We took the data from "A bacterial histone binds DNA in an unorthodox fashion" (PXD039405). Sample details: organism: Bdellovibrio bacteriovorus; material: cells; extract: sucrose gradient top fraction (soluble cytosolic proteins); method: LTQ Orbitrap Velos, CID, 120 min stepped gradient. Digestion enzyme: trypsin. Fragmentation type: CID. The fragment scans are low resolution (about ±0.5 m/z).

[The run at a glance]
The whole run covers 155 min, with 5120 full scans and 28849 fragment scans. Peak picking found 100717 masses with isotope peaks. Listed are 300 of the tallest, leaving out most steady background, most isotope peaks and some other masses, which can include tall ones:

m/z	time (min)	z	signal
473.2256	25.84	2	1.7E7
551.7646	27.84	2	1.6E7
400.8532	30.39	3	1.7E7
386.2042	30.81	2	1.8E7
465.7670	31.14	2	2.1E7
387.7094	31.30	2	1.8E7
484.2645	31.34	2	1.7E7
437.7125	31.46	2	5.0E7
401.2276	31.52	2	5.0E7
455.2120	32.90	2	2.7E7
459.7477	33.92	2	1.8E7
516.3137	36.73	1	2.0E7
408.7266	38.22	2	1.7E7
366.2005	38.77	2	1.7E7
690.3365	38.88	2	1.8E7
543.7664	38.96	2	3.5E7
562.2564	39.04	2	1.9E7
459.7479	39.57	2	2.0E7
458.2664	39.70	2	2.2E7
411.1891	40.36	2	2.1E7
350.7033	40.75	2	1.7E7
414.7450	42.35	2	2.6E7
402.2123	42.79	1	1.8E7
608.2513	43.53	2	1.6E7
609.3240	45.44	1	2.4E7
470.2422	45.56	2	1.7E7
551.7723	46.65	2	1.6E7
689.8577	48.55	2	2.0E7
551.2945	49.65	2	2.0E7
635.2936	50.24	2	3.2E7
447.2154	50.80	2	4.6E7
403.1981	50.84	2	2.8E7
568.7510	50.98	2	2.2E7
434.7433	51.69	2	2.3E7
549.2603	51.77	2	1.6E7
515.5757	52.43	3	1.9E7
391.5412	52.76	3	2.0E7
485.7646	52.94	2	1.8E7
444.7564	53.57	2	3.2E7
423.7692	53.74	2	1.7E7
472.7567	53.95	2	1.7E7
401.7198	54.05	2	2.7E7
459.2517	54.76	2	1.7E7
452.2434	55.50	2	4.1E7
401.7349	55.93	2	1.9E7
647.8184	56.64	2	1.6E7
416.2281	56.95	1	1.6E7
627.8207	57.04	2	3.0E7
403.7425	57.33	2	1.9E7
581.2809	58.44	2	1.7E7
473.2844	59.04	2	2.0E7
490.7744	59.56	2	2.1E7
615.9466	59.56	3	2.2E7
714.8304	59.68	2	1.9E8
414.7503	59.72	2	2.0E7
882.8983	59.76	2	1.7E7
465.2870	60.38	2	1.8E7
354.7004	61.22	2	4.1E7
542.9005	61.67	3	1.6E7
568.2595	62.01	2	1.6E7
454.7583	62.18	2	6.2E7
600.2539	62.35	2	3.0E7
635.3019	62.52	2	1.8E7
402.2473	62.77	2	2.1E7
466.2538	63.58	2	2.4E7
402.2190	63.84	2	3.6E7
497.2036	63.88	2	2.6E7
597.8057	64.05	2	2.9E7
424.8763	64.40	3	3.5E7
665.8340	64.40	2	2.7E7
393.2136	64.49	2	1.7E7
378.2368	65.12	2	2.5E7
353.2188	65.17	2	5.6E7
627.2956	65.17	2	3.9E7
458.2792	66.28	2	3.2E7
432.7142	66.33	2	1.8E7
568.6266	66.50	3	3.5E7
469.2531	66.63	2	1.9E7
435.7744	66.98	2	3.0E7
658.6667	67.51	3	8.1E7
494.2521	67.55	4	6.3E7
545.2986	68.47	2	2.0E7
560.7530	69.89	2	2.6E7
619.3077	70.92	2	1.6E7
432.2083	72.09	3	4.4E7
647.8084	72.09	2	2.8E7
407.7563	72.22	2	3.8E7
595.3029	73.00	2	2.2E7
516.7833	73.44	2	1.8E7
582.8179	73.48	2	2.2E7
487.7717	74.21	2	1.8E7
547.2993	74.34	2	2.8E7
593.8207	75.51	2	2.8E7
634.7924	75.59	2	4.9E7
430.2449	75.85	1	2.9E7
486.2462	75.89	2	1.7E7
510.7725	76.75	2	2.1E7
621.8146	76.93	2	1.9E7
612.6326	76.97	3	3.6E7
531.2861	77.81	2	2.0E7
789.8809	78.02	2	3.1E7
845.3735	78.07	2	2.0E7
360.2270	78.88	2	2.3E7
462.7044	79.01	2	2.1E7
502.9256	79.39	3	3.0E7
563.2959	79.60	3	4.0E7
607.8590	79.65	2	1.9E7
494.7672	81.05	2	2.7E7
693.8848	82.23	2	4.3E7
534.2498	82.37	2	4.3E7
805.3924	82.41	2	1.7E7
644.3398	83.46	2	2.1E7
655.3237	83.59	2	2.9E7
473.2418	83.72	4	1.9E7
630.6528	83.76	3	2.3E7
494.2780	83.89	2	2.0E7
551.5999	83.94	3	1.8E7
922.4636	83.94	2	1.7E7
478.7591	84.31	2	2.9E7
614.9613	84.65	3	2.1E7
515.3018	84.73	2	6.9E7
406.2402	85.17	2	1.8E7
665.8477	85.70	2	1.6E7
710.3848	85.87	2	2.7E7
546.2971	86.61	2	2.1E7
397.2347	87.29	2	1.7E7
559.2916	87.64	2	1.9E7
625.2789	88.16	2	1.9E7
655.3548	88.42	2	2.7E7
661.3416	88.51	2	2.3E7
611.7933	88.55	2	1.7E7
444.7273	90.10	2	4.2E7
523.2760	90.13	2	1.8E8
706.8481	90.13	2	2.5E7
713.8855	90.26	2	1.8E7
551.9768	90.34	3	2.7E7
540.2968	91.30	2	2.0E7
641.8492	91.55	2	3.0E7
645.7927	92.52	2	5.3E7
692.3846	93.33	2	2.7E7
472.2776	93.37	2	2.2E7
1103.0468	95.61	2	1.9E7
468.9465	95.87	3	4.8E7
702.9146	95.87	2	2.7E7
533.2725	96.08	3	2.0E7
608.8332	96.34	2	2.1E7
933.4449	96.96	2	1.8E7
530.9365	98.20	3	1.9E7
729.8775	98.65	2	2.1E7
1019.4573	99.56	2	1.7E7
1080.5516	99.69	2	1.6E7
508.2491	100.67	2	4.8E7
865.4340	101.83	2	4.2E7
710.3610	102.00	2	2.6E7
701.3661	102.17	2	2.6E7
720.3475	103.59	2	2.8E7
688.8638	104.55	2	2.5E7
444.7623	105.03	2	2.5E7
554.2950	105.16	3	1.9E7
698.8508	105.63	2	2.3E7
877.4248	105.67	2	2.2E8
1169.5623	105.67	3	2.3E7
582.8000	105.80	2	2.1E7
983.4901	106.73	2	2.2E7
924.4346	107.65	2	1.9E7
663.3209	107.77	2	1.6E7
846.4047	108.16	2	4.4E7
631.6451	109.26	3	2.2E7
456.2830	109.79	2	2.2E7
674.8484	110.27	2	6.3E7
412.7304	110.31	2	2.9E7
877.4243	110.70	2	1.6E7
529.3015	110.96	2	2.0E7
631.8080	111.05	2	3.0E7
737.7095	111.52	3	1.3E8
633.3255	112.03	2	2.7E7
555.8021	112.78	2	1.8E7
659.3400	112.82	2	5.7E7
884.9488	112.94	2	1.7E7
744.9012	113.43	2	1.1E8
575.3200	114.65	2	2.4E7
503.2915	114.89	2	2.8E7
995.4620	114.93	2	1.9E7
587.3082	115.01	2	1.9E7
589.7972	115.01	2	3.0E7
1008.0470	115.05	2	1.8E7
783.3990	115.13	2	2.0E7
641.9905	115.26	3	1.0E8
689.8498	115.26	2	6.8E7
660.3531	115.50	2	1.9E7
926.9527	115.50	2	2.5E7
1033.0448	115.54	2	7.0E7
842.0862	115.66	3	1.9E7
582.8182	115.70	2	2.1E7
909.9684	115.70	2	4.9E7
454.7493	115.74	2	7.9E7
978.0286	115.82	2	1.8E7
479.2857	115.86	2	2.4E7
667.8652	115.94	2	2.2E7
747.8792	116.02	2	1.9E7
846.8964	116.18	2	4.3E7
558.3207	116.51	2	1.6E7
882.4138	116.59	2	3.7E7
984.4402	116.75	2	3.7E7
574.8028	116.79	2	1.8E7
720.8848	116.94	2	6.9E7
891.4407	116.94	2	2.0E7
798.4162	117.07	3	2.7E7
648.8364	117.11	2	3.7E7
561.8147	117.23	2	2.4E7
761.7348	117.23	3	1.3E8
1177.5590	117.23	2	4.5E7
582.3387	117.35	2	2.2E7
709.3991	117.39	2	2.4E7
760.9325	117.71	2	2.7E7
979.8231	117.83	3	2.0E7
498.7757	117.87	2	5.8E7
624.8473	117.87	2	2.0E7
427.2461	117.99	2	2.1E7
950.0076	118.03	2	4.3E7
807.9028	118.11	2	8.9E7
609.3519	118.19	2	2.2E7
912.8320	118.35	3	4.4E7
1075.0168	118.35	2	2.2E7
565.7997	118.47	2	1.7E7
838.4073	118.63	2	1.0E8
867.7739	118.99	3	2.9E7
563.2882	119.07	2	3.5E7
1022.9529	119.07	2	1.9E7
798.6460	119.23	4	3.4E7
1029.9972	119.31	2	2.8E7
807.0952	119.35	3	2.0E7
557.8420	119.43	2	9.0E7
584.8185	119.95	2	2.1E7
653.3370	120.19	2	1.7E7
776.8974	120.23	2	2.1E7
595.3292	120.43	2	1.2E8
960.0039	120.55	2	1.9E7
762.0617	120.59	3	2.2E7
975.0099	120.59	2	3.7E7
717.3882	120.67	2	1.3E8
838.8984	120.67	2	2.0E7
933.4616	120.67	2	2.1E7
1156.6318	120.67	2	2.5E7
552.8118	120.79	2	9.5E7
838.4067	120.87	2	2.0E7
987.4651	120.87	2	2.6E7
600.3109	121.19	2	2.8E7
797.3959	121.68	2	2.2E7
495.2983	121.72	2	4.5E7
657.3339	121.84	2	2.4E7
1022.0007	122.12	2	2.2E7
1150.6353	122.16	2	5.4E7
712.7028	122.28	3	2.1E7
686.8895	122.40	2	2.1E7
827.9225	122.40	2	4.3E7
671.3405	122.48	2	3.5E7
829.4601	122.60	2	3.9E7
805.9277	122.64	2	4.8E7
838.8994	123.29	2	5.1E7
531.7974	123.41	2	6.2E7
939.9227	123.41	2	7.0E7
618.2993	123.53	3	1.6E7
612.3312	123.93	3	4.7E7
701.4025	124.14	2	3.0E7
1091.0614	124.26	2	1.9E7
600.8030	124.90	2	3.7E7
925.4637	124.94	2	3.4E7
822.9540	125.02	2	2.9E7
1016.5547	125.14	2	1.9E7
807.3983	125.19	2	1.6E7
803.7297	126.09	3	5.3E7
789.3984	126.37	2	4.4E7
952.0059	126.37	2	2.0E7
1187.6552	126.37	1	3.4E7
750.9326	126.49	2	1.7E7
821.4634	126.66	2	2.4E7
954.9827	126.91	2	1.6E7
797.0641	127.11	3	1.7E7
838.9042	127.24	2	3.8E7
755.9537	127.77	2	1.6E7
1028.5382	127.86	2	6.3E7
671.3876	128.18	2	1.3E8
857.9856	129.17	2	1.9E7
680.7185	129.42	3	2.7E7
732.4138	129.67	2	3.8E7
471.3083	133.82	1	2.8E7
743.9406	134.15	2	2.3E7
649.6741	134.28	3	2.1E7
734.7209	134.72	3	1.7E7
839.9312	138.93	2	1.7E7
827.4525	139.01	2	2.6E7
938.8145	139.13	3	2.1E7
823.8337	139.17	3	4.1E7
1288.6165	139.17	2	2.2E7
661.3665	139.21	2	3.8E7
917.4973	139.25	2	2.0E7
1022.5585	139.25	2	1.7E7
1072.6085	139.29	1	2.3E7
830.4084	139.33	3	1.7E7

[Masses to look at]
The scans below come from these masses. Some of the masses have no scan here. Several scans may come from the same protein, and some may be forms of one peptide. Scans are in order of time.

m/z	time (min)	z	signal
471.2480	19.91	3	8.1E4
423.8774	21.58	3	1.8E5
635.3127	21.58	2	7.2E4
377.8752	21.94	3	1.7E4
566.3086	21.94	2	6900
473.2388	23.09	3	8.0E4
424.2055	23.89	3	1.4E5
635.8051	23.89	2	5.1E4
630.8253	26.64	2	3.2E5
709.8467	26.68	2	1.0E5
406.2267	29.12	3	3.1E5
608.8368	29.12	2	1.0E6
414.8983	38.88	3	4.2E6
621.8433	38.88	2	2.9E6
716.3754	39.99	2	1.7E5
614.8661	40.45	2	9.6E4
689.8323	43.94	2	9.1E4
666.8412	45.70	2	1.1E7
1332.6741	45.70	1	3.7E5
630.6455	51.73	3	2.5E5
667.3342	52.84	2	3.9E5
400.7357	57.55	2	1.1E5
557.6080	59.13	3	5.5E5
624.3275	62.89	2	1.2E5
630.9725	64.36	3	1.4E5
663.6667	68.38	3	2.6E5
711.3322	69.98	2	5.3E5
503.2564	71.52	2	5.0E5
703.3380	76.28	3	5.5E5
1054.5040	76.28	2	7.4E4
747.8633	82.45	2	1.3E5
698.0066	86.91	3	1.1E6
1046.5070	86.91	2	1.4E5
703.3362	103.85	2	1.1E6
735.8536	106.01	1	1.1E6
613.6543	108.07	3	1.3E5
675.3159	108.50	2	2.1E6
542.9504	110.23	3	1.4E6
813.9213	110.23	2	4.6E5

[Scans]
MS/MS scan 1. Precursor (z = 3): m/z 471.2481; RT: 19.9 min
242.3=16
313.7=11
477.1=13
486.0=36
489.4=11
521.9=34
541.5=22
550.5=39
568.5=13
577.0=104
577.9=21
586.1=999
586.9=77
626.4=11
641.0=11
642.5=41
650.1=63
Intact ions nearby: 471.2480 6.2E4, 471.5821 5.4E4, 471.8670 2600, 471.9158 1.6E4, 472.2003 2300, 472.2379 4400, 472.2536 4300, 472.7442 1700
Best match: LKAETNEHDRAK
Match probability: 99%
Source protein: Uncharacterized protein (Bd2697, Q6MJS2)
Ions assigned:
586.1  y10++
577.0  y10-H2O++
650.1  y11++
550.5  y9++
486.0  y8++
541.5  y9-H2O++

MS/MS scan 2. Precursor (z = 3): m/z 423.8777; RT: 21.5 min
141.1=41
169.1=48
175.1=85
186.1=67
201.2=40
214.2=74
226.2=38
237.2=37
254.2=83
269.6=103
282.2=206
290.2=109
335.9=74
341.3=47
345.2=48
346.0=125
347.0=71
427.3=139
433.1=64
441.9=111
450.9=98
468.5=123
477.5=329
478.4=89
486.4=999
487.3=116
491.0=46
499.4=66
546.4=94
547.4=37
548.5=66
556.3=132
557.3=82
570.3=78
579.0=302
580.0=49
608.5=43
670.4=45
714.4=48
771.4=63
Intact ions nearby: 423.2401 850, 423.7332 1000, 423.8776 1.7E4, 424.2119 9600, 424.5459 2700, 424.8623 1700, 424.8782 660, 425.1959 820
Best match: LK(cam)AETNEHDR
Match probability: 90%
Source protein: Uncharacterized protein (Bd2697, Q6MJS2)
Ions assigned:
486.4  y8++
477.5  y8-H2O++
579.0  y9++
282.2  b2-NH3
427.3  y3
556.3  y4
441.9  y7-H2O++
290.2  y2
450.9  y7++
175.1  y1
335.9  y5++
214.2  y3++
499.4  b4
548.5  b9++
771.4  y6
714.4  b6
491.0  b8++
670.4  y5

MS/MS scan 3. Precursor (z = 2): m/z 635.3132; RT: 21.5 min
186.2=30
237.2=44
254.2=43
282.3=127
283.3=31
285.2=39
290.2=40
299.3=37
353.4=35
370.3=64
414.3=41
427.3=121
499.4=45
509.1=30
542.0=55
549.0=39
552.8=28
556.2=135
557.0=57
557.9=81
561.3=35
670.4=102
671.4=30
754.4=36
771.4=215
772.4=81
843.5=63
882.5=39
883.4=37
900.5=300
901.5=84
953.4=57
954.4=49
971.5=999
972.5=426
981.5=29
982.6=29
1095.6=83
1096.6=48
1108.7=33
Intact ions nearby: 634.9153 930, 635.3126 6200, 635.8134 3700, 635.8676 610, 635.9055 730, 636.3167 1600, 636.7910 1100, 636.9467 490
The same neutral mass as scan 2, in a different charge state and at about the same time. The peaks in common include scan 2's b4, y2, y3, y4, y5 and y6.
Best match: LK(cam)AETNEHDR
Match probability: 75%
Other candidates: something else (25%)
Source protein: Uncharacterized protein (Bd2697, Q6MJS2), if the peptide is right
Ions assigned:
971.5  y8
972.5  y8 13C
900.5  y7
771.4  y6
556.2  y4
282.3  b2-NH3
427.3  y3
670.4  y5
901.5  y7 13C
1095.6  b9
772.4  y6 13C
370.3  b3
843.5  b7
953.4  y8-H2O
1096.6  b9 13C
499.4  b4
290.2  y2
882.5  y7-H2O
299.3  b2
754.4  y6-NH3
353.4  b3-NH3
671.4  y5 13C

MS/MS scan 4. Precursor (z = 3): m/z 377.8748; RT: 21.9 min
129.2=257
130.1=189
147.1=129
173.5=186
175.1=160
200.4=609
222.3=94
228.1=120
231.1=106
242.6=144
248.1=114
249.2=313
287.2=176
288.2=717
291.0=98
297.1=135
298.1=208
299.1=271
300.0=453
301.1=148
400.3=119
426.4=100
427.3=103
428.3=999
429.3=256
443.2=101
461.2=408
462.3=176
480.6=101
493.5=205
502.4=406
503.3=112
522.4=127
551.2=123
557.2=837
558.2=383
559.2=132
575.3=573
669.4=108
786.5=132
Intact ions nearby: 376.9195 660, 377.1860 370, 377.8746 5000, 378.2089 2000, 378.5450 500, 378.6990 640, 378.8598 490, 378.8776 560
Best match: ARSLENDAKK
Match probability: 99%
Source protein: Uncharacterized protein (Bd2697, Q6MJS2)
Ions assigned:
428.3  b4
557.2  b5
288.2  y5++
575.3  y5
461.2  y4
558.2  b5 13C
298.1  b3-NH3
493.5  b9++
287.2  a3
297.1  b3-H2O
786.5  b7
147.1  y1
228.1  b2
400.3  y7-H2O++ or a4
231.1  y4++

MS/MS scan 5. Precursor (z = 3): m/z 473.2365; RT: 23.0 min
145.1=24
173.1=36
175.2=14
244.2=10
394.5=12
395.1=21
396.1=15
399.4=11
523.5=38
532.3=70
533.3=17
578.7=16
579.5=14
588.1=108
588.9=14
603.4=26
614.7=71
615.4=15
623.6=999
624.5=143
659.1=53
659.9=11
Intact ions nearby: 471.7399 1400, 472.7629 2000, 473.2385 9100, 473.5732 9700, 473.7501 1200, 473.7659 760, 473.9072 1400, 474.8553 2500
Best match: TAAEK(cam)EQASAQAR
Match probability: 35%
Other candidates: something else (65%)
Source protein: Uncharacterized protein (Bd2697, Q6MJS2), if the peptide is right
Ions assigned:
623.6  y11++
588.1  y10++
532.3  y5
659.1  y12++
523.5  y9++
173.1  b2
603.4  y6
145.1  a2
533.3  y5 13C
244.2  b3

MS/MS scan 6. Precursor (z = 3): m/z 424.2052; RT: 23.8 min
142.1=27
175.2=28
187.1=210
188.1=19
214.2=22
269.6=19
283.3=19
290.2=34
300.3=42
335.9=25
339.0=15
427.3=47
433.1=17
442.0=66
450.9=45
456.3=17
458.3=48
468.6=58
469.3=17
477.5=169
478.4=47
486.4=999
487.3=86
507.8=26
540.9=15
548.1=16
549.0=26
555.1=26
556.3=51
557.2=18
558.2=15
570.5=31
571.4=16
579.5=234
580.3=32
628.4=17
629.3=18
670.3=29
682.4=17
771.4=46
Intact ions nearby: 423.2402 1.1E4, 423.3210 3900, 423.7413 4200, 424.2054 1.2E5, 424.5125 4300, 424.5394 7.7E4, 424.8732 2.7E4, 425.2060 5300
Against scan 2, this peptide measures about 0.98 Da heavier. Shared peaks include scan 2's y3, y3++, y4, y5, y5++, y6, y7++ and y8++.
Best match: LK(cm)AETNEHDR
Match probability: 75%
Other candidates: something else (25%)
Source protein: Uncharacterized protein (Bd2697, Q6MJS2), if the peptide is right
Ions assigned:
486.4  y8++
579.5  y9++
477.5  y8-H2O++
556.3  y4
427.3  y3
771.4  y6
450.9  y7++
300.3  b2
290.2  y2
670.3  y5
175.2  y1
549.0  b9++
335.9  y5++
214.2  y3++
557.2  y4 13C

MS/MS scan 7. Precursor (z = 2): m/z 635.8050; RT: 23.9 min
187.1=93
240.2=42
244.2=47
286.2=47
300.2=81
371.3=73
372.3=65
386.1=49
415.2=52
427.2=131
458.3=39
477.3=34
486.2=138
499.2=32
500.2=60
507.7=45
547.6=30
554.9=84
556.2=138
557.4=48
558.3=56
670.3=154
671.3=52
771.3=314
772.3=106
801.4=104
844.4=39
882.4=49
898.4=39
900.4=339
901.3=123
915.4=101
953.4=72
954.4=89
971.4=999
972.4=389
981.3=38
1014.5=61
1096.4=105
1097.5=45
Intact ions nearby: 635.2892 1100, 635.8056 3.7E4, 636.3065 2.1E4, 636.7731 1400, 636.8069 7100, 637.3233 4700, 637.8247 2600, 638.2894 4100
Relative to scan 2, this peptide measures about 0.98 Da heavier. Recurring here: scan 2's y3, y4, y5, y6 and y8++.
Best match: LK(cm)AETNEHDR
Match probability: 75%
Other candidates: something else (25%)
Source protein: Uncharacterized protein (Bd2697, Q6MJS2), if the peptide is right
Ions assigned:
971.4  y8
972.4  y8 13C
900.4  y7
771.3  y6
670.3  y5
486.2  y8++
556.2  y4
427.2  y3
901.3  y7 13C
772.3  y6 13C
1096.4  b9
954.4  y8-NH3
300.2  b2
371.3  b3
953.4  y8-H2O
500.2  b4
671.3  y5 13C
882.4  y7-H2O
386.1  y6++
557.4  y4 13C
1097.5  b9 13C
844.4  b7

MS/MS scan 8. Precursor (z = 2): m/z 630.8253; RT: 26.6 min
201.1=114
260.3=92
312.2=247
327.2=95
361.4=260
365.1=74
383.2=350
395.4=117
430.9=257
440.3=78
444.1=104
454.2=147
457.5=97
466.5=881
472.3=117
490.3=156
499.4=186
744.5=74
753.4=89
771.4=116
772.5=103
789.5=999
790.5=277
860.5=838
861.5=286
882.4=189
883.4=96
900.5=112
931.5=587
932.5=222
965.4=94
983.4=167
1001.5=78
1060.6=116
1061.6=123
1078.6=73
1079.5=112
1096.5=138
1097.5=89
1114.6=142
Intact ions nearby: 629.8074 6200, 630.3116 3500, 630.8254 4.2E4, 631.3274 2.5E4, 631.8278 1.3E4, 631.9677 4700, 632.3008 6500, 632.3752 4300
Best match: EAEAAK(cam)NETLK
Match probability: 75%
Other candidates: something else (25%)
Source protein: Uncharacterized protein (Bd2697, Q6MJS2), if the peptide is right
Ions assigned:
789.5  y6
466.5  y8++
860.5  y7
931.5  y8
383.2  b4-H2O
861.5  y7 13C
790.5  y6 13C
361.4  y3
430.9  y7++
312.2  b3-H2O
932.5  y8 13C
882.4  b8-H2O
983.4  b9-H2O
490.3  y4
454.2  b5-H2O
1114.6  b10
1096.5  b10-H2O
395.4  y6++
472.3  b5 or y4-H2O
771.4  b7
1060.6  y9
201.1  b2
900.5  b8
260.3  y2
753.4  b7-H2O
1001.5  b9

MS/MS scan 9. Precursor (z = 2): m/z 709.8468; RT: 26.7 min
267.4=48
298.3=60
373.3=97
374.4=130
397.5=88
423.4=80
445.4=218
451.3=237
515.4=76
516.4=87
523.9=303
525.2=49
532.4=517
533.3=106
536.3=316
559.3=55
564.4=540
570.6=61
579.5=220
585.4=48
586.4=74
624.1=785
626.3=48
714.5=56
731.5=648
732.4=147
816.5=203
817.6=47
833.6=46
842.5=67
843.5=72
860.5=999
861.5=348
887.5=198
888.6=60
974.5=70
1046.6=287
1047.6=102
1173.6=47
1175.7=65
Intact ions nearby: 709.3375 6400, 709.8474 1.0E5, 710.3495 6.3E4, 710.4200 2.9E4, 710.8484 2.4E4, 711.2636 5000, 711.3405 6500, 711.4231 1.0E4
Best match: TAAEK(cm)EQASAQAR
Match probability: 75%
Other candidates: something else (25%)
Source protein: Uncharacterized protein (Bd2697, Q6MJS2), if the peptide is right
Ions assigned:
860.5  y8
624.1  y11++
731.5  y7
532.4  y5
861.5  y8 13C
523.9  y9++
1046.6  y9
579.5  y10-H2O++
445.4  y4
816.5  b7
887.5  b8
732.4  y7 13C
374.4  y3
533.3  y5 13C
1047.6  y9 13C
373.3  b4
586.4  y6-NH3
843.5  y8-NH3
974.5  b9
842.5  y8-H2O
1175.7  y10
888.6  b8 13C
714.5  y7-NH3
559.3  b5
585.4  y6-H2O
817.6  b7 13C
1173.6  b11

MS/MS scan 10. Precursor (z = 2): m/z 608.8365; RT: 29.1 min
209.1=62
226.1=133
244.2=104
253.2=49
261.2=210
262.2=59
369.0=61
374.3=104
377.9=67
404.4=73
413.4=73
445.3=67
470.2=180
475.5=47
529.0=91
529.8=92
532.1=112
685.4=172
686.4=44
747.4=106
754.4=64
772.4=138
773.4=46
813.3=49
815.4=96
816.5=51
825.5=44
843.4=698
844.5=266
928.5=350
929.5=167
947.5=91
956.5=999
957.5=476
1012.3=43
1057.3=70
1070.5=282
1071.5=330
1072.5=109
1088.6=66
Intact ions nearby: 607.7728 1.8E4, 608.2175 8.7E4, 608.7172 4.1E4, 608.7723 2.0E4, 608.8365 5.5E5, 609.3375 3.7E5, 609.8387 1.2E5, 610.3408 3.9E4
Best match: IRAESQSAINK
Match probability: 99%
Source protein: Uncharacterized protein (Bd2697, Q6MJS2)
Ions assigned:
956.5  b9
843.4  b8
957.5  b9 13C
1070.5  b10
844.5  b8 13C
261.2  y2
470.2  b4
685.4  b6
772.4  b7
747.4  y7
374.3  y3 or y7++
244.2  y2-NH3
815.4  a8
947.5  y9
445.3  y4
754.4  b7-H2O
253.2  b2-NH3
773.4  b7 13C
686.4  b6 13C
825.5  b8-H2O

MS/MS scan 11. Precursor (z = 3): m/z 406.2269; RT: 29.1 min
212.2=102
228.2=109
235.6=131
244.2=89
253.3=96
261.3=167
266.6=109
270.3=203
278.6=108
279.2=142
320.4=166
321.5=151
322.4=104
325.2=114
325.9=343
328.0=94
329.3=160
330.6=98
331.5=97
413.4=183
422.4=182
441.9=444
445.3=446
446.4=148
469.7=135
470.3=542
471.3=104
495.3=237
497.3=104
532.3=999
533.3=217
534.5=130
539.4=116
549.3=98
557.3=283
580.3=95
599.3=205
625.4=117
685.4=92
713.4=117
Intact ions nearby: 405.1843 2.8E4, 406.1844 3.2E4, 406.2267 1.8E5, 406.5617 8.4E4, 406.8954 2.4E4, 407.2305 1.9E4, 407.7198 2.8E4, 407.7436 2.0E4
Same neutral mass as scan 10, in a different charge state and at about the same time. Shared peaks include scan 10's b4, b6, y2 and y4.
Best match: IRAESQSAINK
Match probability: 99%
Source protein: Uncharacterized protein (Bd2697, Q6MJS2)
Ions assigned:
532.3  y5
470.3  b4
445.3  y4
557.3  b5
533.3  y5 13C
270.3  b2 or b5-H2O++
413.4  b8-H2O++
422.4  b8++
261.3  y2
446.4  y4 13C
279.2  b5++
539.4  b5-H2O
266.6  y5++
471.3  b4 13C
253.3  b2-NH3
685.4  b6
244.2  y2-NH3

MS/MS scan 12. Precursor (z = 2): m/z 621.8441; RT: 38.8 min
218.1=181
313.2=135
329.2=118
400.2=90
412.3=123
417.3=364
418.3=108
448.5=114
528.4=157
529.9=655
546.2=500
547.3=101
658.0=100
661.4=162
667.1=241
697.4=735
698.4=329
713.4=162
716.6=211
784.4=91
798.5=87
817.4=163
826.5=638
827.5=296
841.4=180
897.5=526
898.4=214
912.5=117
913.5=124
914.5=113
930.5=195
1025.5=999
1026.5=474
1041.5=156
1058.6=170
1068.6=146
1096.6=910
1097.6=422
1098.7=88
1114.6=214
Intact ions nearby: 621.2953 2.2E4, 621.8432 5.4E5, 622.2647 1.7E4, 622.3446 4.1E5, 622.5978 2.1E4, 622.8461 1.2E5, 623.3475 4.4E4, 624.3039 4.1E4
Best match: AIQIRDEAQAK
Match probability: 99%
Source protein: Uncharacterized protein (Bd2697, Q6MJS2)
Ions assigned:
1025.5  b9
1096.6  b10
697.4  b6
529.9  y9++
826.5  b7
897.5  b8
546.2  y5
1026.5  b9 13C
1097.6  b10 13C
417.3  y4
698.4  b6 13C
827.5  b7 13C
898.4  b8 13C
930.5  y8
218.1  y2
1058.6  y9
817.4  y7
661.4  y6
1041.5  y9-NH3
1068.6  a10
313.2  b3
913.5  y8-NH3
329.2  y3-NH3
912.5  y8-H2O
418.3  y4 13C
547.3  y5 13C
400.2  y4-NH3 or y7-H2O++
798.5  a7

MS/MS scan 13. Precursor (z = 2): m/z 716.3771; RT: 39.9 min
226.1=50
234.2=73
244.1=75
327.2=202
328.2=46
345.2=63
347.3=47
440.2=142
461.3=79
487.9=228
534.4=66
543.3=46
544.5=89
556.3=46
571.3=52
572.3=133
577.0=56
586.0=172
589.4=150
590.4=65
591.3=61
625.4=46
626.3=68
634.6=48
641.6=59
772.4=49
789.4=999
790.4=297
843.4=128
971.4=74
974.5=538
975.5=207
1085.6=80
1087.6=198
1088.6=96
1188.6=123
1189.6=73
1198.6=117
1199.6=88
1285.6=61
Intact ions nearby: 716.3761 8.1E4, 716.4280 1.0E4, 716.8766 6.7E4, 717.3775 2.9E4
Best match: NETLK(cam)AEQNLSK
Match probability: 75%
Other candidates: something else (25%)
Source protein: Uncharacterized protein (Bd2697, Q6MJS2), if the peptide is right
Ions assigned:
789.4  y7
974.5  y8
790.4  y7 13C
487.9  y8++
975.5  y8 13C
327.2  b3-H2O
1087.6  y9
586.0  y10-H2O++
589.4  y5
440.2  b4-H2O
572.3  y5-NH3
843.4  b7
1188.6  y10
1198.6  b10
1088.6  y9 13C
544.5  y9++
1199.6  b10 13C
1085.6  b9
461.3  y4
244.1  b2
971.4  b8
234.2  y2
1189.6  y10 13C
626.3  b5-NH3
590.4  y5 13C
345.2  b3
1285.6  b11
571.3  y5-H2O
226.1  b2-H2O
772.4  y7-NH3
347.3  y3
543.3  b9++
625.4  b5-H2O

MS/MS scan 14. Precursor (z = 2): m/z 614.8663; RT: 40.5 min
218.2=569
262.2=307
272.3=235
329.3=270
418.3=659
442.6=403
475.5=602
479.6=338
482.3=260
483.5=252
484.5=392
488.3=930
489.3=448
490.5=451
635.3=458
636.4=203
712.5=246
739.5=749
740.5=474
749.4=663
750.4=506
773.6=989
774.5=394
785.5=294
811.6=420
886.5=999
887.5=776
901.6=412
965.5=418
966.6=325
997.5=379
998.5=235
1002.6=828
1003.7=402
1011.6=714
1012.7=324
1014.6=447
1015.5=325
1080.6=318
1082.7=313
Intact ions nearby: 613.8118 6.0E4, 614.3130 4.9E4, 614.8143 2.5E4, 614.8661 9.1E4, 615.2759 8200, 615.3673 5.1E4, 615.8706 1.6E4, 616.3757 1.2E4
Best match: LLTQK(cam)AVAEAK
Match probability: 75%
Other candidates: something else (25%)
Source protein: Uncharacterized protein (Bd2697, Q6MJS2), if the peptide is right
Ions assigned:
773.6  y7
1002.6  y9
1011.6  b9
418.3  y4
218.2  y2
811.6  b7
901.6  y8
1003.7  y9 13C
774.5  y7 13C
1012.7  b9 13C
1082.7  b10
329.3  y3-H2O
712.5  b6

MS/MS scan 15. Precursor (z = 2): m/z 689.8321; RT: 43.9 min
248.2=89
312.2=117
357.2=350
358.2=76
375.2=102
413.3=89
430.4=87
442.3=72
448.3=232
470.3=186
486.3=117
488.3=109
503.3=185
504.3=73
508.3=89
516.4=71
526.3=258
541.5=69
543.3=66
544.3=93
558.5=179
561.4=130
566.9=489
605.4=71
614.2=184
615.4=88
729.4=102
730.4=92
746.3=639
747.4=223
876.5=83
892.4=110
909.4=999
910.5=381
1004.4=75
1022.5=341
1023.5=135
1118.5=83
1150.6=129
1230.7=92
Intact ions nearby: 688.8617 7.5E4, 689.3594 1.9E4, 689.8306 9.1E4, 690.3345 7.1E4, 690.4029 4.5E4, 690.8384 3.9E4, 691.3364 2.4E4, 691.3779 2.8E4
Best match: VEQIYNEQNNK
Match probability: 99%
Source protein: Flagellar hook-associated protein 1 (flgK, Q6MQD3)
Ions assigned:
909.4  y7
746.3  y6
566.9  y9-H2O++
910.5  y7 13C
357.2  b3
1022.5  y8
747.4  b6
470.3  b4
503.3  y4
614.2  y5-H2O
1023.5  y8 13C
1150.6  y9
486.3  y4-NH3
892.4  y7-NH3
729.4  b6-H2O or y6-NH3
375.2  y3
876.5  b7
1118.5  b9
504.3  y4 13C
442.3  a4
605.4  a5

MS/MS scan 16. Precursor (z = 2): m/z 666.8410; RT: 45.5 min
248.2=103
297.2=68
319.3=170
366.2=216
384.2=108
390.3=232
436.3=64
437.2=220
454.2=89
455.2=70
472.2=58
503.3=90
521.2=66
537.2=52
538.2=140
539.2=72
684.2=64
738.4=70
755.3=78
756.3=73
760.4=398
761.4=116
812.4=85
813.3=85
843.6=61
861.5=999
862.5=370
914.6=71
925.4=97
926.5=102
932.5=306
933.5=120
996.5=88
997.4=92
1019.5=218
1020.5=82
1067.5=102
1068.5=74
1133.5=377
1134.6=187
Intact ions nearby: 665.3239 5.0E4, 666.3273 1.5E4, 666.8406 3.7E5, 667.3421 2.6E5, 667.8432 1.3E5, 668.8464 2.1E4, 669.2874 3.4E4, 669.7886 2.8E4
Best match: QANSATEAGLAATK
Match probability: 99%
Source protein: Uncharacterized protein (Bd2697, Q6MJS2)
Ions assigned:
861.5  y9
760.4  y8
1133.5  y12
862.5  y9 13C
932.5  y10
390.3  y4
1019.5  y11
1134.6  y12 13C
319.3  y3
933.5  y10 13C
761.4  y8 13C
384.2  b4-NH3
248.2  y2
1067.5  b12-H2O
926.5  b10-NH3
925.4  b10-H2O
997.4  b11-NH3
503.3  y5
454.2  b5-H2O
996.5  b11-H2O
812.4  b9-H2O
1020.5  y11 13C
755.3  b8-H2O
914.6  y10-H2O
297.2  b3-NH3
684.2  b7-H2O
843.6  y9-H2O
472.2  b5

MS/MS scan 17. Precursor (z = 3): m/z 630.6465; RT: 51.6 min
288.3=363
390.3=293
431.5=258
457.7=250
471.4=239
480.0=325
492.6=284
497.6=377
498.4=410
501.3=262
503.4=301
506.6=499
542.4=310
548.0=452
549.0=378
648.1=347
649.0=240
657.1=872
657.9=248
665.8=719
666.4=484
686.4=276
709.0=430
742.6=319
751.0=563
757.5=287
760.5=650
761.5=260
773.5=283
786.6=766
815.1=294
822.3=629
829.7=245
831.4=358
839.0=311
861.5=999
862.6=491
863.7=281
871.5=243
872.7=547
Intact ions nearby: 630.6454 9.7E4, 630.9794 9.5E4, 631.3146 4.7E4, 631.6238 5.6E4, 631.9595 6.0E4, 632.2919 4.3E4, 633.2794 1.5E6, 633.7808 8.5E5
Against scan 16, the neutral mass is about 557.25 Da heavier. Shared peaks include that scan's y4, y5, y8 and y9.
Best match: DQEK(cam)QANSATEAGLAATK
Match probability: 60%
Other candidates: D(cam)QEKQANSATEAGLAATK (5%); something else (35%)
Source protein: Uncharacterized protein (Bd2697, Q6MJS2), if the peptide is right
Ions assigned, taking the likeliest candidate:
861.5  y9
786.6  b15++
665.8  b12++
760.5  y8
822.3  b16++
751.0  b14++
872.7  b17++
862.6  y9 13C
480.0  b8++
503.4  y5
815.1  y16-H2O++
390.3  y4
757.5  b6
686.4  b5
761.5  y8 13C
431.5  y9++
871.5  b7

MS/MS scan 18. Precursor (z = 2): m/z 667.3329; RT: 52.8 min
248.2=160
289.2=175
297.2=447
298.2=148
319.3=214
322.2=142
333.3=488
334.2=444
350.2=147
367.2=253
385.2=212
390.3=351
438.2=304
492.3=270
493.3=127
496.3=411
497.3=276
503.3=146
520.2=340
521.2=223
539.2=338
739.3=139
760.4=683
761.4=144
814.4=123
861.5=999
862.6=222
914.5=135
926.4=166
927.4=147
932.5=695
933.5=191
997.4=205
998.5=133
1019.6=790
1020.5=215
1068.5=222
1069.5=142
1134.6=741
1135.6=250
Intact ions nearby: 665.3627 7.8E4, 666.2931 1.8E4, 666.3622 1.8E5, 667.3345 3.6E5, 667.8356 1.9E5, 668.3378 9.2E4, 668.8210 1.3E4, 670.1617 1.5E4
Compared with scan 16, the neutral mass is about 0.98 Da heavier. Recurring here: scan 16's y2, y3, y4, y5, y8, y9, y10 and y11.
Best match: QAN(deam)SATEAGLAATK
Match probability: 90%
Source protein: Uncharacterized protein (Bd2697, Q6MJS2)
Ions assigned:
861.5  y9
1019.6  y11
1134.6  y12
932.5  y10
760.4  y8
297.2  b3-H2O
390.3  y4
1135.6  y12 13C
862.6  y9 13C
1068.5  b12-H2O
1020.5  y11 13C
319.3  y3
385.2  b4-NH3
997.4  b11-H2O
933.5  y10 13C
926.4  b10-H2O
248.2  y2
503.3  y5
761.4  y8 13C
914.5  y10-H2O
814.4  b9-NH3

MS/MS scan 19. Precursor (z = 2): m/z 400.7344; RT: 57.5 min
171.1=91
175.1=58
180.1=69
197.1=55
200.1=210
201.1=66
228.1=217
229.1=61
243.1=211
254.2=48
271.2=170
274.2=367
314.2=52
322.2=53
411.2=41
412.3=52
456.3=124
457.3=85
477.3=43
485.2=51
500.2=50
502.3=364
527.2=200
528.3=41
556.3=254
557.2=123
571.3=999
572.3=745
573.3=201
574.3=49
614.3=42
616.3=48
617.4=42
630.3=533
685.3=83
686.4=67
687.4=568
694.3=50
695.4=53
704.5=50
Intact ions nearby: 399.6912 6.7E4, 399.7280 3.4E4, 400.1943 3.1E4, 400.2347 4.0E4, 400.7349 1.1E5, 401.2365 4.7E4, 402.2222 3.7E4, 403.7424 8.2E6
Best match: IGGALDVR
Match probability: 99%
Source protein: Flagellar hook-associated protein 1 (flgK, Q6MQD3)
Ions assigned:
687.4  y7
630.3  y6
274.2  y2
502.3  y4
556.3  y5-NH3
228.1  b3
200.1  a3
573.3  y5
527.2  b6
557.2  y5-NH3 13C
171.1  b2
175.1  y1
412.3  b5
485.2  y4-NH3
574.3  y5 13C
528.3  b6 13C

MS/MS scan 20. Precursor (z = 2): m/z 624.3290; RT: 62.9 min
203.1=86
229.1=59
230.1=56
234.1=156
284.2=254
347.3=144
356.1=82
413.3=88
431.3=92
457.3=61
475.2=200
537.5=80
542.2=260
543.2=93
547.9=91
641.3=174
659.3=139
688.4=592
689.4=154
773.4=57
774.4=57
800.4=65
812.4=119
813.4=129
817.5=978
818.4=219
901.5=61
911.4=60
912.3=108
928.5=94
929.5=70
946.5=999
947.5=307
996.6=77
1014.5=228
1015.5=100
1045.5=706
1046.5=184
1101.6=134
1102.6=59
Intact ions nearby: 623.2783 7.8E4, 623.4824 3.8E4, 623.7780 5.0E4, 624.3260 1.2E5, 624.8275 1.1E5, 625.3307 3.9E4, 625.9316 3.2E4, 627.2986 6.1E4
Best match: TTVEEVNQLSK
Match probability: 99%
Source protein: Flagellar hook-associated protein 1 (flgK, Q6MQD3)
Ions assigned:
946.5  y8
817.5  y7
1045.5  y9
688.4  y6
947.5  y8 13C
542.2  b5-H2O
284.2  b3-H2O
1014.5  b9
818.4  y7 13C
475.2  y4
1046.5  y9 13C
641.3  b6-H2O
234.1  y2
689.4  y6 13C
347.3  y3
659.3  b6
1101.6  b10
1015.5  b9 13C
928.5  y8-H2O
543.2  b5-H2O 13C
431.3  b4
413.3  b4-H2O
203.1  b2
996.6  b9-H2O
800.4  y7-NH3
457.3  y4-H2O
901.5  b8
1102.6  b10 13C
773.4  b7

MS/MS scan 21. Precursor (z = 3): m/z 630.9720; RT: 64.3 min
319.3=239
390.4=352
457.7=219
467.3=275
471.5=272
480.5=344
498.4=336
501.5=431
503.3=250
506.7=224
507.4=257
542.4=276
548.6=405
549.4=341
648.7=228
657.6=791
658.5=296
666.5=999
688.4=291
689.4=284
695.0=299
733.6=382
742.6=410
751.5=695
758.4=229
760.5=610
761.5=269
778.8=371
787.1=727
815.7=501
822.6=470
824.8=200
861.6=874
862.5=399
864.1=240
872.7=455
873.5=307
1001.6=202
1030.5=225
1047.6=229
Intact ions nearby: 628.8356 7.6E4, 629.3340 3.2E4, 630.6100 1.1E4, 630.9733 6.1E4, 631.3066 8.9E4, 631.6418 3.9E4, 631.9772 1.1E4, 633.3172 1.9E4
Relative to scan 16, this peptide measures about 558.23 Da heavier. Recurring here: that scan's y3, y4, y5, y8 and y9. Moved by the same mass: that scan's b5 to 1030.5 (b9 here).
Best match: DQEK(cm)QANSATEAGLAATK
Match probability: 60%
Other candidates: something else (40%)
Source protein: Uncharacterized protein (Bd2697, Q6MJS2), if the peptide is right
Ions assigned:
666.5  b12++
861.6  y9
787.1  b15++
751.5  b14++
760.5  y8
822.6  b16++
862.5  y9 13C
390.4  y4
480.5  b8++
695.0  b13++
542.4  y6-H2O or b4-NH3
761.5  y8 13C
503.3  y5
864.1  b17-H2O++
319.3  y3
758.4  b6
1030.5  b9
1001.6  y11-H2O
824.8  y16++

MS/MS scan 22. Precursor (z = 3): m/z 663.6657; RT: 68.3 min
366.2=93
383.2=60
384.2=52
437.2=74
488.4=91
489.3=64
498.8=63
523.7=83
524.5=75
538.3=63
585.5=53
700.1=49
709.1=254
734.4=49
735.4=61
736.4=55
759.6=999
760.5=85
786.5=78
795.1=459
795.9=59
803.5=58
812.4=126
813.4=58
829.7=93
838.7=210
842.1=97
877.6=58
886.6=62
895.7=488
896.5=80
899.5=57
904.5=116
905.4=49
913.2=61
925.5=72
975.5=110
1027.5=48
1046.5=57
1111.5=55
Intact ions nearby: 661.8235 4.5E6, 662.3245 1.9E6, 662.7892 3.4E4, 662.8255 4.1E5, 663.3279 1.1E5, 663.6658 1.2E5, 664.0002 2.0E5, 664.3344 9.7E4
Compared with scan 16, the neutral mass is about 656.31 Da heavier. Shifted by that mass: scan 16's y2 to 904.5 (y8 here), y3 to 975.5 (y9 here), y4 to 1046.5 (y10 here).
Best match: QANSATEAGLAATK(cam)EAEAAK
Match probability: 65%
Other candidates: QANSATEAGLAATKE(cam)AEAAK (5%); something else (30%)
Source protein: Uncharacterized protein (Bd2697, Q6MJS2), if the peptide is right
Ions assigned, taking the likeliest candidate:
759.6  y15++
895.7  y18++
795.1  y16++
709.1  y14++
838.7  y17++
812.4  b9-H2O
904.5  y8
975.5  y9
842.1  b17-H2O++
829.7  y17-H2O++
488.4  y9++
523.7  y10++
925.5  b10-H2O
498.8  b11-H2O++
383.2  b4-H2O
803.5  y7
1046.5  y10
905.4  y8 13C

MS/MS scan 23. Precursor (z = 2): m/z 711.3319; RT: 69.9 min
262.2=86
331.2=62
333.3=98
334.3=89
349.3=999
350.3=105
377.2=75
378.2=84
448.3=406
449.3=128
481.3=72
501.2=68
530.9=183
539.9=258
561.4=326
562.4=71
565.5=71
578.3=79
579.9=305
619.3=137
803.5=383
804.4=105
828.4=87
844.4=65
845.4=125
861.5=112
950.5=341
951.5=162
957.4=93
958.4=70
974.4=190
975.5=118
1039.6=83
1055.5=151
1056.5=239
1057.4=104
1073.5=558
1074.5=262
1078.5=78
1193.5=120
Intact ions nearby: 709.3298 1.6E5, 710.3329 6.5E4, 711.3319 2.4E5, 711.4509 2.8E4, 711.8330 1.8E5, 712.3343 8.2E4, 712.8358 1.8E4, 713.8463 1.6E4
Best match: DLDQM(ox)NQLVSDK
Match probability: 99%
Source protein: Uncharacterized protein (Bd0790, Q6MPQ7)
Ions assigned:
349.3  y3
1073.5  b9
448.3  y4
803.5  y7
950.5  y8
561.4  y5
1074.5  b9 13C
539.9  y9++
1056.5  b9-NH3
974.4  b8
530.9  y9-H2O++
951.5  y8 13C
1055.5  b9-H2O
619.3  b5
449.3  y4 13C
1193.5  y10
975.5  b8 13C
861.5  b7
350.3  y3 13C
804.4  y7 13C
1057.4  b9-NH3 13C
957.4  b8-NH3
262.2  y2
1078.5  y9
562.4  y5 13C
958.4  b8-NH3 13C
844.4  b7-NH3
331.2  y3-H2O

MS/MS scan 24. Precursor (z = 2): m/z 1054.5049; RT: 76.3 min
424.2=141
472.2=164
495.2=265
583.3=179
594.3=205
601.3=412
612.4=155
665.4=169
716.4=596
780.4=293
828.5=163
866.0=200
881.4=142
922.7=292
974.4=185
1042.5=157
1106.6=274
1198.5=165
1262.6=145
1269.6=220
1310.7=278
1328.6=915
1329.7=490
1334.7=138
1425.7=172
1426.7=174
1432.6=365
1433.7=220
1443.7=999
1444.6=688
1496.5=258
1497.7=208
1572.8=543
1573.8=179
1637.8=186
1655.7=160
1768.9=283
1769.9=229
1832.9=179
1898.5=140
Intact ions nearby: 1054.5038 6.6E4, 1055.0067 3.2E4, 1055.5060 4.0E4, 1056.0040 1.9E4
Best match: EALQAVYARPNDDEM(ox)IEK
Match probability: 90%
Source protein: Uncharacterized protein (Bd0790, Q6MPQ7)
Ions assigned:
1443.7  b13
1328.6  b12
1444.6  b13 13C
1572.8  b14
1329.7  b12 13C
780.4  y6
1310.7  b12-H2O
1106.6  y9
495.2  b5-H2O
1496.5  y12
594.3  b6-H2O
1573.8  b14 13C
1832.9  b16
1426.7  b13-NH3
1425.7  b13-H2O
665.4  y5
828.5  b8-H2O
612.4  b6
1262.6  y10
424.2  b4-H2O

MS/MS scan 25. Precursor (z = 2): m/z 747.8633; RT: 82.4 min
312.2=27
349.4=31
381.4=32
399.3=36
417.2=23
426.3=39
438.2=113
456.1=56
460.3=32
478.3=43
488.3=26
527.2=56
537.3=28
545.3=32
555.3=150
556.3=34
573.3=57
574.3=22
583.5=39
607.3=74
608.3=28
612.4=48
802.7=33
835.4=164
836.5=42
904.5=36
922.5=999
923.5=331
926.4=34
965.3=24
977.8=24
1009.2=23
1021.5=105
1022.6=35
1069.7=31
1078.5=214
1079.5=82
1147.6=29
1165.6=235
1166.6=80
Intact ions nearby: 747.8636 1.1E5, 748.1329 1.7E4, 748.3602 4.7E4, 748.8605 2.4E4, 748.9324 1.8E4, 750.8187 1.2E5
Best match: ESISGVSLDEETTK
Match probability: 99%
Source protein: Flagellar hook-associated protein 1 (flgK, Q6MQD3)
Ions assigned:
922.5  y8
923.5  y8 13C
1165.6  y11
1078.5  y10
835.4  y7
555.3  b6-H2O
1021.5  y9
1079.5  y10 13C
1166.6  y11 13C
607.3  y5
573.3  b6
456.1  b5-H2O
478.3  y4
836.5  y7 13C
583.5  y11++
399.3  b4-H2O
904.5  y8-H2O
1022.6  y9 13C
545.3  a6
460.3  y4-H2O
1147.6  y11-H2O
608.3  y5 13C
312.2  b3-H2O
417.2  b4
574.3  b6 13C

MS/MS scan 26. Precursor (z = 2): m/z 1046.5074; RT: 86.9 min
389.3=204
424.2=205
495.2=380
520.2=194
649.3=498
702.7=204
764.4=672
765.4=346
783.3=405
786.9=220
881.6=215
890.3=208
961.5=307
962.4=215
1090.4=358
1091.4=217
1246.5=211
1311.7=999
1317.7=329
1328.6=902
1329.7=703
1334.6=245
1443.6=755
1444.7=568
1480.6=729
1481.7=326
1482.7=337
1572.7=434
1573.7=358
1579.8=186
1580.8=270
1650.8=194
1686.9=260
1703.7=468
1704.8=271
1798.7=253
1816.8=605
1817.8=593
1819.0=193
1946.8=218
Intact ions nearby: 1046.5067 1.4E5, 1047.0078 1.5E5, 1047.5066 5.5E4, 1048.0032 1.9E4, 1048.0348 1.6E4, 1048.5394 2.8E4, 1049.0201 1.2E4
Relative to scan 24, this peptide measures about 15.99 Da lighter. The peaks in common include scan 24's b12, b13 and b14. Moved by the same mass: scan 24's b16 to 1816.8, y5 to 649.3, y6 to 764.4, y9 to 1090.4, y10 to 1246.5.
Best match: EALQAVYARPNDDEMIEK
Match probability: 99%
Source protein: Uncharacterized protein (Bd0790, Q6MPQ7)
Ions assigned:
1328.6  b12
1443.6  b13
1480.6  y12
1329.7  b12 13C
764.4  y6
1816.8  b16
1817.8  b16 13C
1444.7  b13 13C
649.3  y5
1703.7  b15
1572.7  b14
495.2  b5-H2O
1573.7  b14 13C
1090.4  y9
765.4  y6 13C
1317.7  y11
1481.7  y12 13C
1704.8  b15 13C
1686.9  b15-NH3
1798.7  b16-H2O
786.9  b14++
1091.4  y9 13C
1246.5  y10
890.3  y15++
424.2  b4-H2O
389.3  y3
1650.8  y14
520.2  y4
1579.8  y13

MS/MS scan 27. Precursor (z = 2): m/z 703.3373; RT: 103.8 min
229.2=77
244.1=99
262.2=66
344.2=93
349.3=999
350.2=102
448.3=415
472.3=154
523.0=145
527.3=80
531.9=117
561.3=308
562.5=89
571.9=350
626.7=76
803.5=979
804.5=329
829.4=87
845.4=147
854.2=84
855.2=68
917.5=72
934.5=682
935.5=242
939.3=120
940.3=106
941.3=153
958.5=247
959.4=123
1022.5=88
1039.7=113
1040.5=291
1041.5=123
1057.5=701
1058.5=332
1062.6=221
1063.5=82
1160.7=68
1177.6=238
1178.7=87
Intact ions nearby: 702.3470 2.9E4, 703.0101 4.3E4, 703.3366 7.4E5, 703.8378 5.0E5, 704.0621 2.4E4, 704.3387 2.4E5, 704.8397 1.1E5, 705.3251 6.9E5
Against scan 23, the neutral mass is about 15.99 Da lighter. Recurring here: scan 23's y2, y3, y4, y5 and y7. Moved by the same mass: scan 23's b7 to 845.4, b8 to 958.5, b9 to 1057.5, y8 to 934.5, y9 to 1062.6.
Best match: DLDQMNQLVSDK
Match probability: 99%
Source protein: Uncharacterized protein (Bd0790, Q6MPQ7)
Ions assigned:
349.3  y3
803.5  y7
1057.5  b9
934.5  y8
448.3  y4
1058.5  b9 13C
804.5  y7 13C
561.3  y5
1040.5  b9-NH3
958.5  b8
935.5  y8 13C
1177.6  y10
1062.6  y9
472.3  b4
941.3  b8-NH3
845.4  b7
523.0  y9-H2O++
1041.5  b9-NH3 13C
959.4  b8 13C
531.9  y9++
350.2  y3 13C
244.1  y2-H2O
344.2  b3
562.5  y5 13C
1178.7  y10 13C
1063.5  y9 13C
229.2  b2
917.5  y8-NH3
1160.7  y10-NH3
262.2  y2

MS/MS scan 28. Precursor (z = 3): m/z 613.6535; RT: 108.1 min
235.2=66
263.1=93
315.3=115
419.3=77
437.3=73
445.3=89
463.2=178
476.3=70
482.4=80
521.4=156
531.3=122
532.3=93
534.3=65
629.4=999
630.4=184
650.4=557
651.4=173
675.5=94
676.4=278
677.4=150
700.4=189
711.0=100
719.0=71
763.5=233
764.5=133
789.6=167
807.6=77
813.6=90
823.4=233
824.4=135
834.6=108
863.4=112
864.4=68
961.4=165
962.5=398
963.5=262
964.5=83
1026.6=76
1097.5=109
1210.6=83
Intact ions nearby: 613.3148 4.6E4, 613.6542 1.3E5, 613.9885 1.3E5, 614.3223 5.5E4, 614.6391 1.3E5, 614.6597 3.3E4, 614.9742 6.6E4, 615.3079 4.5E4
Best match: IHVETDSPFLAPIPM(ox)R
Match probability: 90%
Source protein: TatD related DNase (tatD, Q6MP26)
Ions assigned:
629.4  y5
700.4  y6
315.3  y5++
863.4  y15++
711.0  b13++
813.6  y7
1210.6  b11
419.3  y3
1026.6  b9

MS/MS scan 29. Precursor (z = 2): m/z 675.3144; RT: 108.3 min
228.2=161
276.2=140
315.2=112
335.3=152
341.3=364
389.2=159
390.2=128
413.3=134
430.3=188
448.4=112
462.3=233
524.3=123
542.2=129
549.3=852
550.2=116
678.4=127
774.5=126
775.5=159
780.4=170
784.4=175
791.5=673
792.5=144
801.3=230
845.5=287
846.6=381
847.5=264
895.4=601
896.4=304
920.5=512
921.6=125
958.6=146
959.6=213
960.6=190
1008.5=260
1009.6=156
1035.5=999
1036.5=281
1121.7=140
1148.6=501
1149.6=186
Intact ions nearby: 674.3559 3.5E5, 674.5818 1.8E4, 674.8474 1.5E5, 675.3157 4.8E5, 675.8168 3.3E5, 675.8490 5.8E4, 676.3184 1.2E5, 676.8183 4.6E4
Best match: SNLDELESWEK
Match probability: 99%
Source protein: Uncharacterized protein (Bd0790, Q6MPQ7)
Ions assigned:
1035.5  y8
549.3  y4
791.5  y6
920.5  y7
1148.6  y9
1036.5  y8 13C
462.3  y3
801.3  b7
430.3  b4
1149.6  y9 13C
784.4  b7-NH3
792.5  y6 13C
276.2  y2
413.3  b4-NH3
542.2  b5-NH3
678.4  y5
921.6  y7 13C
550.2  y4 13C
315.2  b3

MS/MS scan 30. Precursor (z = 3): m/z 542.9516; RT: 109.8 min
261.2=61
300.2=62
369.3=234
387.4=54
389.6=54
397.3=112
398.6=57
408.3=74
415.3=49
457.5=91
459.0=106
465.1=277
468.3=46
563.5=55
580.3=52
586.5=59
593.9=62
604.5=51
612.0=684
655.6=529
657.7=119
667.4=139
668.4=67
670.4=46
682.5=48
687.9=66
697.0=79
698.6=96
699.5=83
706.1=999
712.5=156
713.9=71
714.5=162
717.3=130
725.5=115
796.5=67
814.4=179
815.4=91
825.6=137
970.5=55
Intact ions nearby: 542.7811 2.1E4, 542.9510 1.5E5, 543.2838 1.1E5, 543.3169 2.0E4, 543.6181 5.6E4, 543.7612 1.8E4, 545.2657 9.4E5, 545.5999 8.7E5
Best match: DTTSPSEIAGSILAHK
Match probability: 99%
Source protein: Uncharacterized protein (Bd0790, Q6MPQ7)
Ions assigned:
706.1  y14++
612.0  y12++
655.6  y13++
725.5  y7
697.0  y14-H2O++
796.5  y8
300.2  b3-H2O
580.3  b12++
468.3  y4

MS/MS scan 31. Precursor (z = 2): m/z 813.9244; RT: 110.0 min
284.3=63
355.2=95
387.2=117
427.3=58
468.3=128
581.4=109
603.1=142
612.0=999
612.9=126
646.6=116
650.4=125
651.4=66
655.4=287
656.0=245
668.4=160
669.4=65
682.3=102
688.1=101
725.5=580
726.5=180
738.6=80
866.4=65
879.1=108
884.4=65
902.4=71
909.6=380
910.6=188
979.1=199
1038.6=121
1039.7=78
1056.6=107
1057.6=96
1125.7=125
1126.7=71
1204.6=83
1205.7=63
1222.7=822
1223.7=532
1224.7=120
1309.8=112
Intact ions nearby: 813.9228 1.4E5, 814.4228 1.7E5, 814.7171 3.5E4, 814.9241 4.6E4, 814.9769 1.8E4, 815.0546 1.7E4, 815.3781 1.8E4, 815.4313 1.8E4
Same neutral mass as scan 30, in a different charge state and at about the same time. Recurring here: scan 30's y4, y7, y12++ and y13++.
Best match: DTTSPSEIAGSILAHK
Match probability: 99%
Source protein: Uncharacterized protein (Bd0790, Q6MPQ7)
Ions assigned:
612.0  y12++
1222.7  y12
725.5  y7
1223.7  y12 13C
909.6  y9
655.4  y13++
910.6  y9 13C
726.5  y7 13C
668.4  y6
603.1  y12-H2O++
468.3  y4
650.4  y6-H2O
1125.7  y11
1038.6  y10
387.2  b4-H2O
1309.8  y13
581.4  y5
355.2  y3
1039.7  y10 13C
902.4  b9
1126.7  y11 13C
669.4  y6 13C
884.4  b9-H2O
284.3  y2

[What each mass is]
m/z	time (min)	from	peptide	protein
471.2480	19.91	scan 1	LKAETNEHDRAK	Uncharacterized protein (Q6MJS2)
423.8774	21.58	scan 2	LK(cam)AETNEHDR	Uncharacterized protein (Q6MJS2)
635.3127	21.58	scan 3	LK(cam)AETNEHDR (uncertain)	Uncharacterized protein (Q6MJS2), if the peptide is right
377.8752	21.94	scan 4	ARSLENDAKK	Uncharacterized protein (Q6MJS2)
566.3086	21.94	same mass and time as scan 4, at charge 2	ARSLENDAKK	Uncharacterized protein (Q6MJS2)
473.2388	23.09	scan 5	TAAEK(cam)EQASAQAR (only a guess)	Uncharacterized protein (Q6MJS2), if the peptide is right
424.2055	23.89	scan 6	LK(cm)AETNEHDR (uncertain)	Uncharacterized protein (Q6MJS2), if the peptide is right
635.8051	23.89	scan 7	LK(cm)AETNEHDR (uncertain)	Uncharacterized protein (Q6MJS2), if the peptide is right
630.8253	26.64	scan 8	EAEAAK(cam)NETLK (uncertain)	Uncharacterized protein (Q6MJS2), if the peptide is right
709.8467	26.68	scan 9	TAAEK(cm)EQASAQAR (uncertain)	Uncharacterized protein (Q6MJS2), if the peptide is right
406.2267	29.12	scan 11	IRAESQSAINK	Uncharacterized protein (Q6MJS2)
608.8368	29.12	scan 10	IRAESQSAINK	Uncharacterized protein (Q6MJS2)
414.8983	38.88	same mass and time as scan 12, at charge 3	AIQIRDEAQAK	Uncharacterized protein (Q6MJS2)
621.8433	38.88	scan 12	AIQIRDEAQAK	Uncharacterized protein (Q6MJS2)
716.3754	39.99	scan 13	NETLK(cam)AEQNLSK (uncertain)	Uncharacterized protein (Q6MJS2), if the peptide is right
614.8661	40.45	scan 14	LLTQK(cam)AVAEAK (uncertain)	Uncharacterized protein (Q6MJS2), if the peptide is right
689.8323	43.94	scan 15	VEQIYNEQNNK	flgK
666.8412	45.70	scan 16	QANSATEAGLAATK	Uncharacterized protein (Q6MJS2)
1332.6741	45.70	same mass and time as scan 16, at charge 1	QANSATEAGLAATK	Uncharacterized protein (Q6MJS2)
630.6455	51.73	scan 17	DQEK(cam)QANSATEAGLAATK (uncertain)	Uncharacterized protein (Q6MJS2), if the peptide is right
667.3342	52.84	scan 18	QAN(deam)SATEAGLAATK	Uncharacterized protein (Q6MJS2)
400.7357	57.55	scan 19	IGGALDVR	flgK
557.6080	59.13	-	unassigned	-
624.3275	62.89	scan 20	TTVEEVNQLSK	flgK
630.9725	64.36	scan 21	DQEK(cm)QANSATEAGLAATK (uncertain)	Uncharacterized protein (Q6MJS2), if the peptide is right
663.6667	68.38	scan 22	QANSATEAGLAATK(cam)EAEAAK (uncertain)	Uncharacterized protein (Q6MJS2), if the peptide is right
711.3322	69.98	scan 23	DLDQM(ox)NQLVSDK	Uncharacterized protein (Q6MPQ7)
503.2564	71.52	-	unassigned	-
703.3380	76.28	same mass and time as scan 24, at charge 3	EALQAVYARPNDDEM(ox)IEK	Uncharacterized protein (Q6MPQ7)
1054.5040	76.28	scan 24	EALQAVYARPNDDEM(ox)IEK	Uncharacterized protein (Q6MPQ7)
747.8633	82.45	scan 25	ESISGVSLDEETTK	flgK
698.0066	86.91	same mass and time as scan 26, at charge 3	EALQAVYARPNDDEMIEK	Uncharacterized protein (Q6MPQ7)
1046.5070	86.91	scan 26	EALQAVYARPNDDEMIEK	Uncharacterized protein (Q6MPQ7)
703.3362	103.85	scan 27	DLDQMNQLVSDK	Uncharacterized protein (Q6MPQ7)
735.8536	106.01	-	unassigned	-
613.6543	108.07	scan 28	IHVETDSPFLAPIPM(ox)R	tatD
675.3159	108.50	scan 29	SNLDELESWEK	Uncharacterized protein (Q6MPQ7)
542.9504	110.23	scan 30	DTTSPSEIAGSILAHK	Uncharacterized protein (Q6MPQ7)
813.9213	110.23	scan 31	DTTSPSEIAGSILAHK	Uncharacterized protein (Q6MPQ7)

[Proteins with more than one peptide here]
- Scans 1, 2, 4, 10, 11, 12, 16 and 18: 6 peptides of Uncharacterized protein (Bd2697, Q6MJS2). These scans cover residues 73-93, 105-116, 140-150 and 171-184 of its 407 residues. Scans 3, 5, 6, 7, 8, 9, 13, 14, 17, 21 and 22 may belong here too.
- Scans 15, 19, 20 and 25: 4 peptides of Flagellar hook-associated protein 1 (flgK, Q6MQD3). These scans cover residues 98-108, 168-178, 280-287 and 425-438 of its 469 residues.
- Scans 23, 24, 26, 27, 29, 30 and 31: 4 peptides of Uncharacterized protein (Bd0790, Q6MPQ7). These scans cover residues 35-46, 63-80, 87-97 and 174-189 of its 205 residues.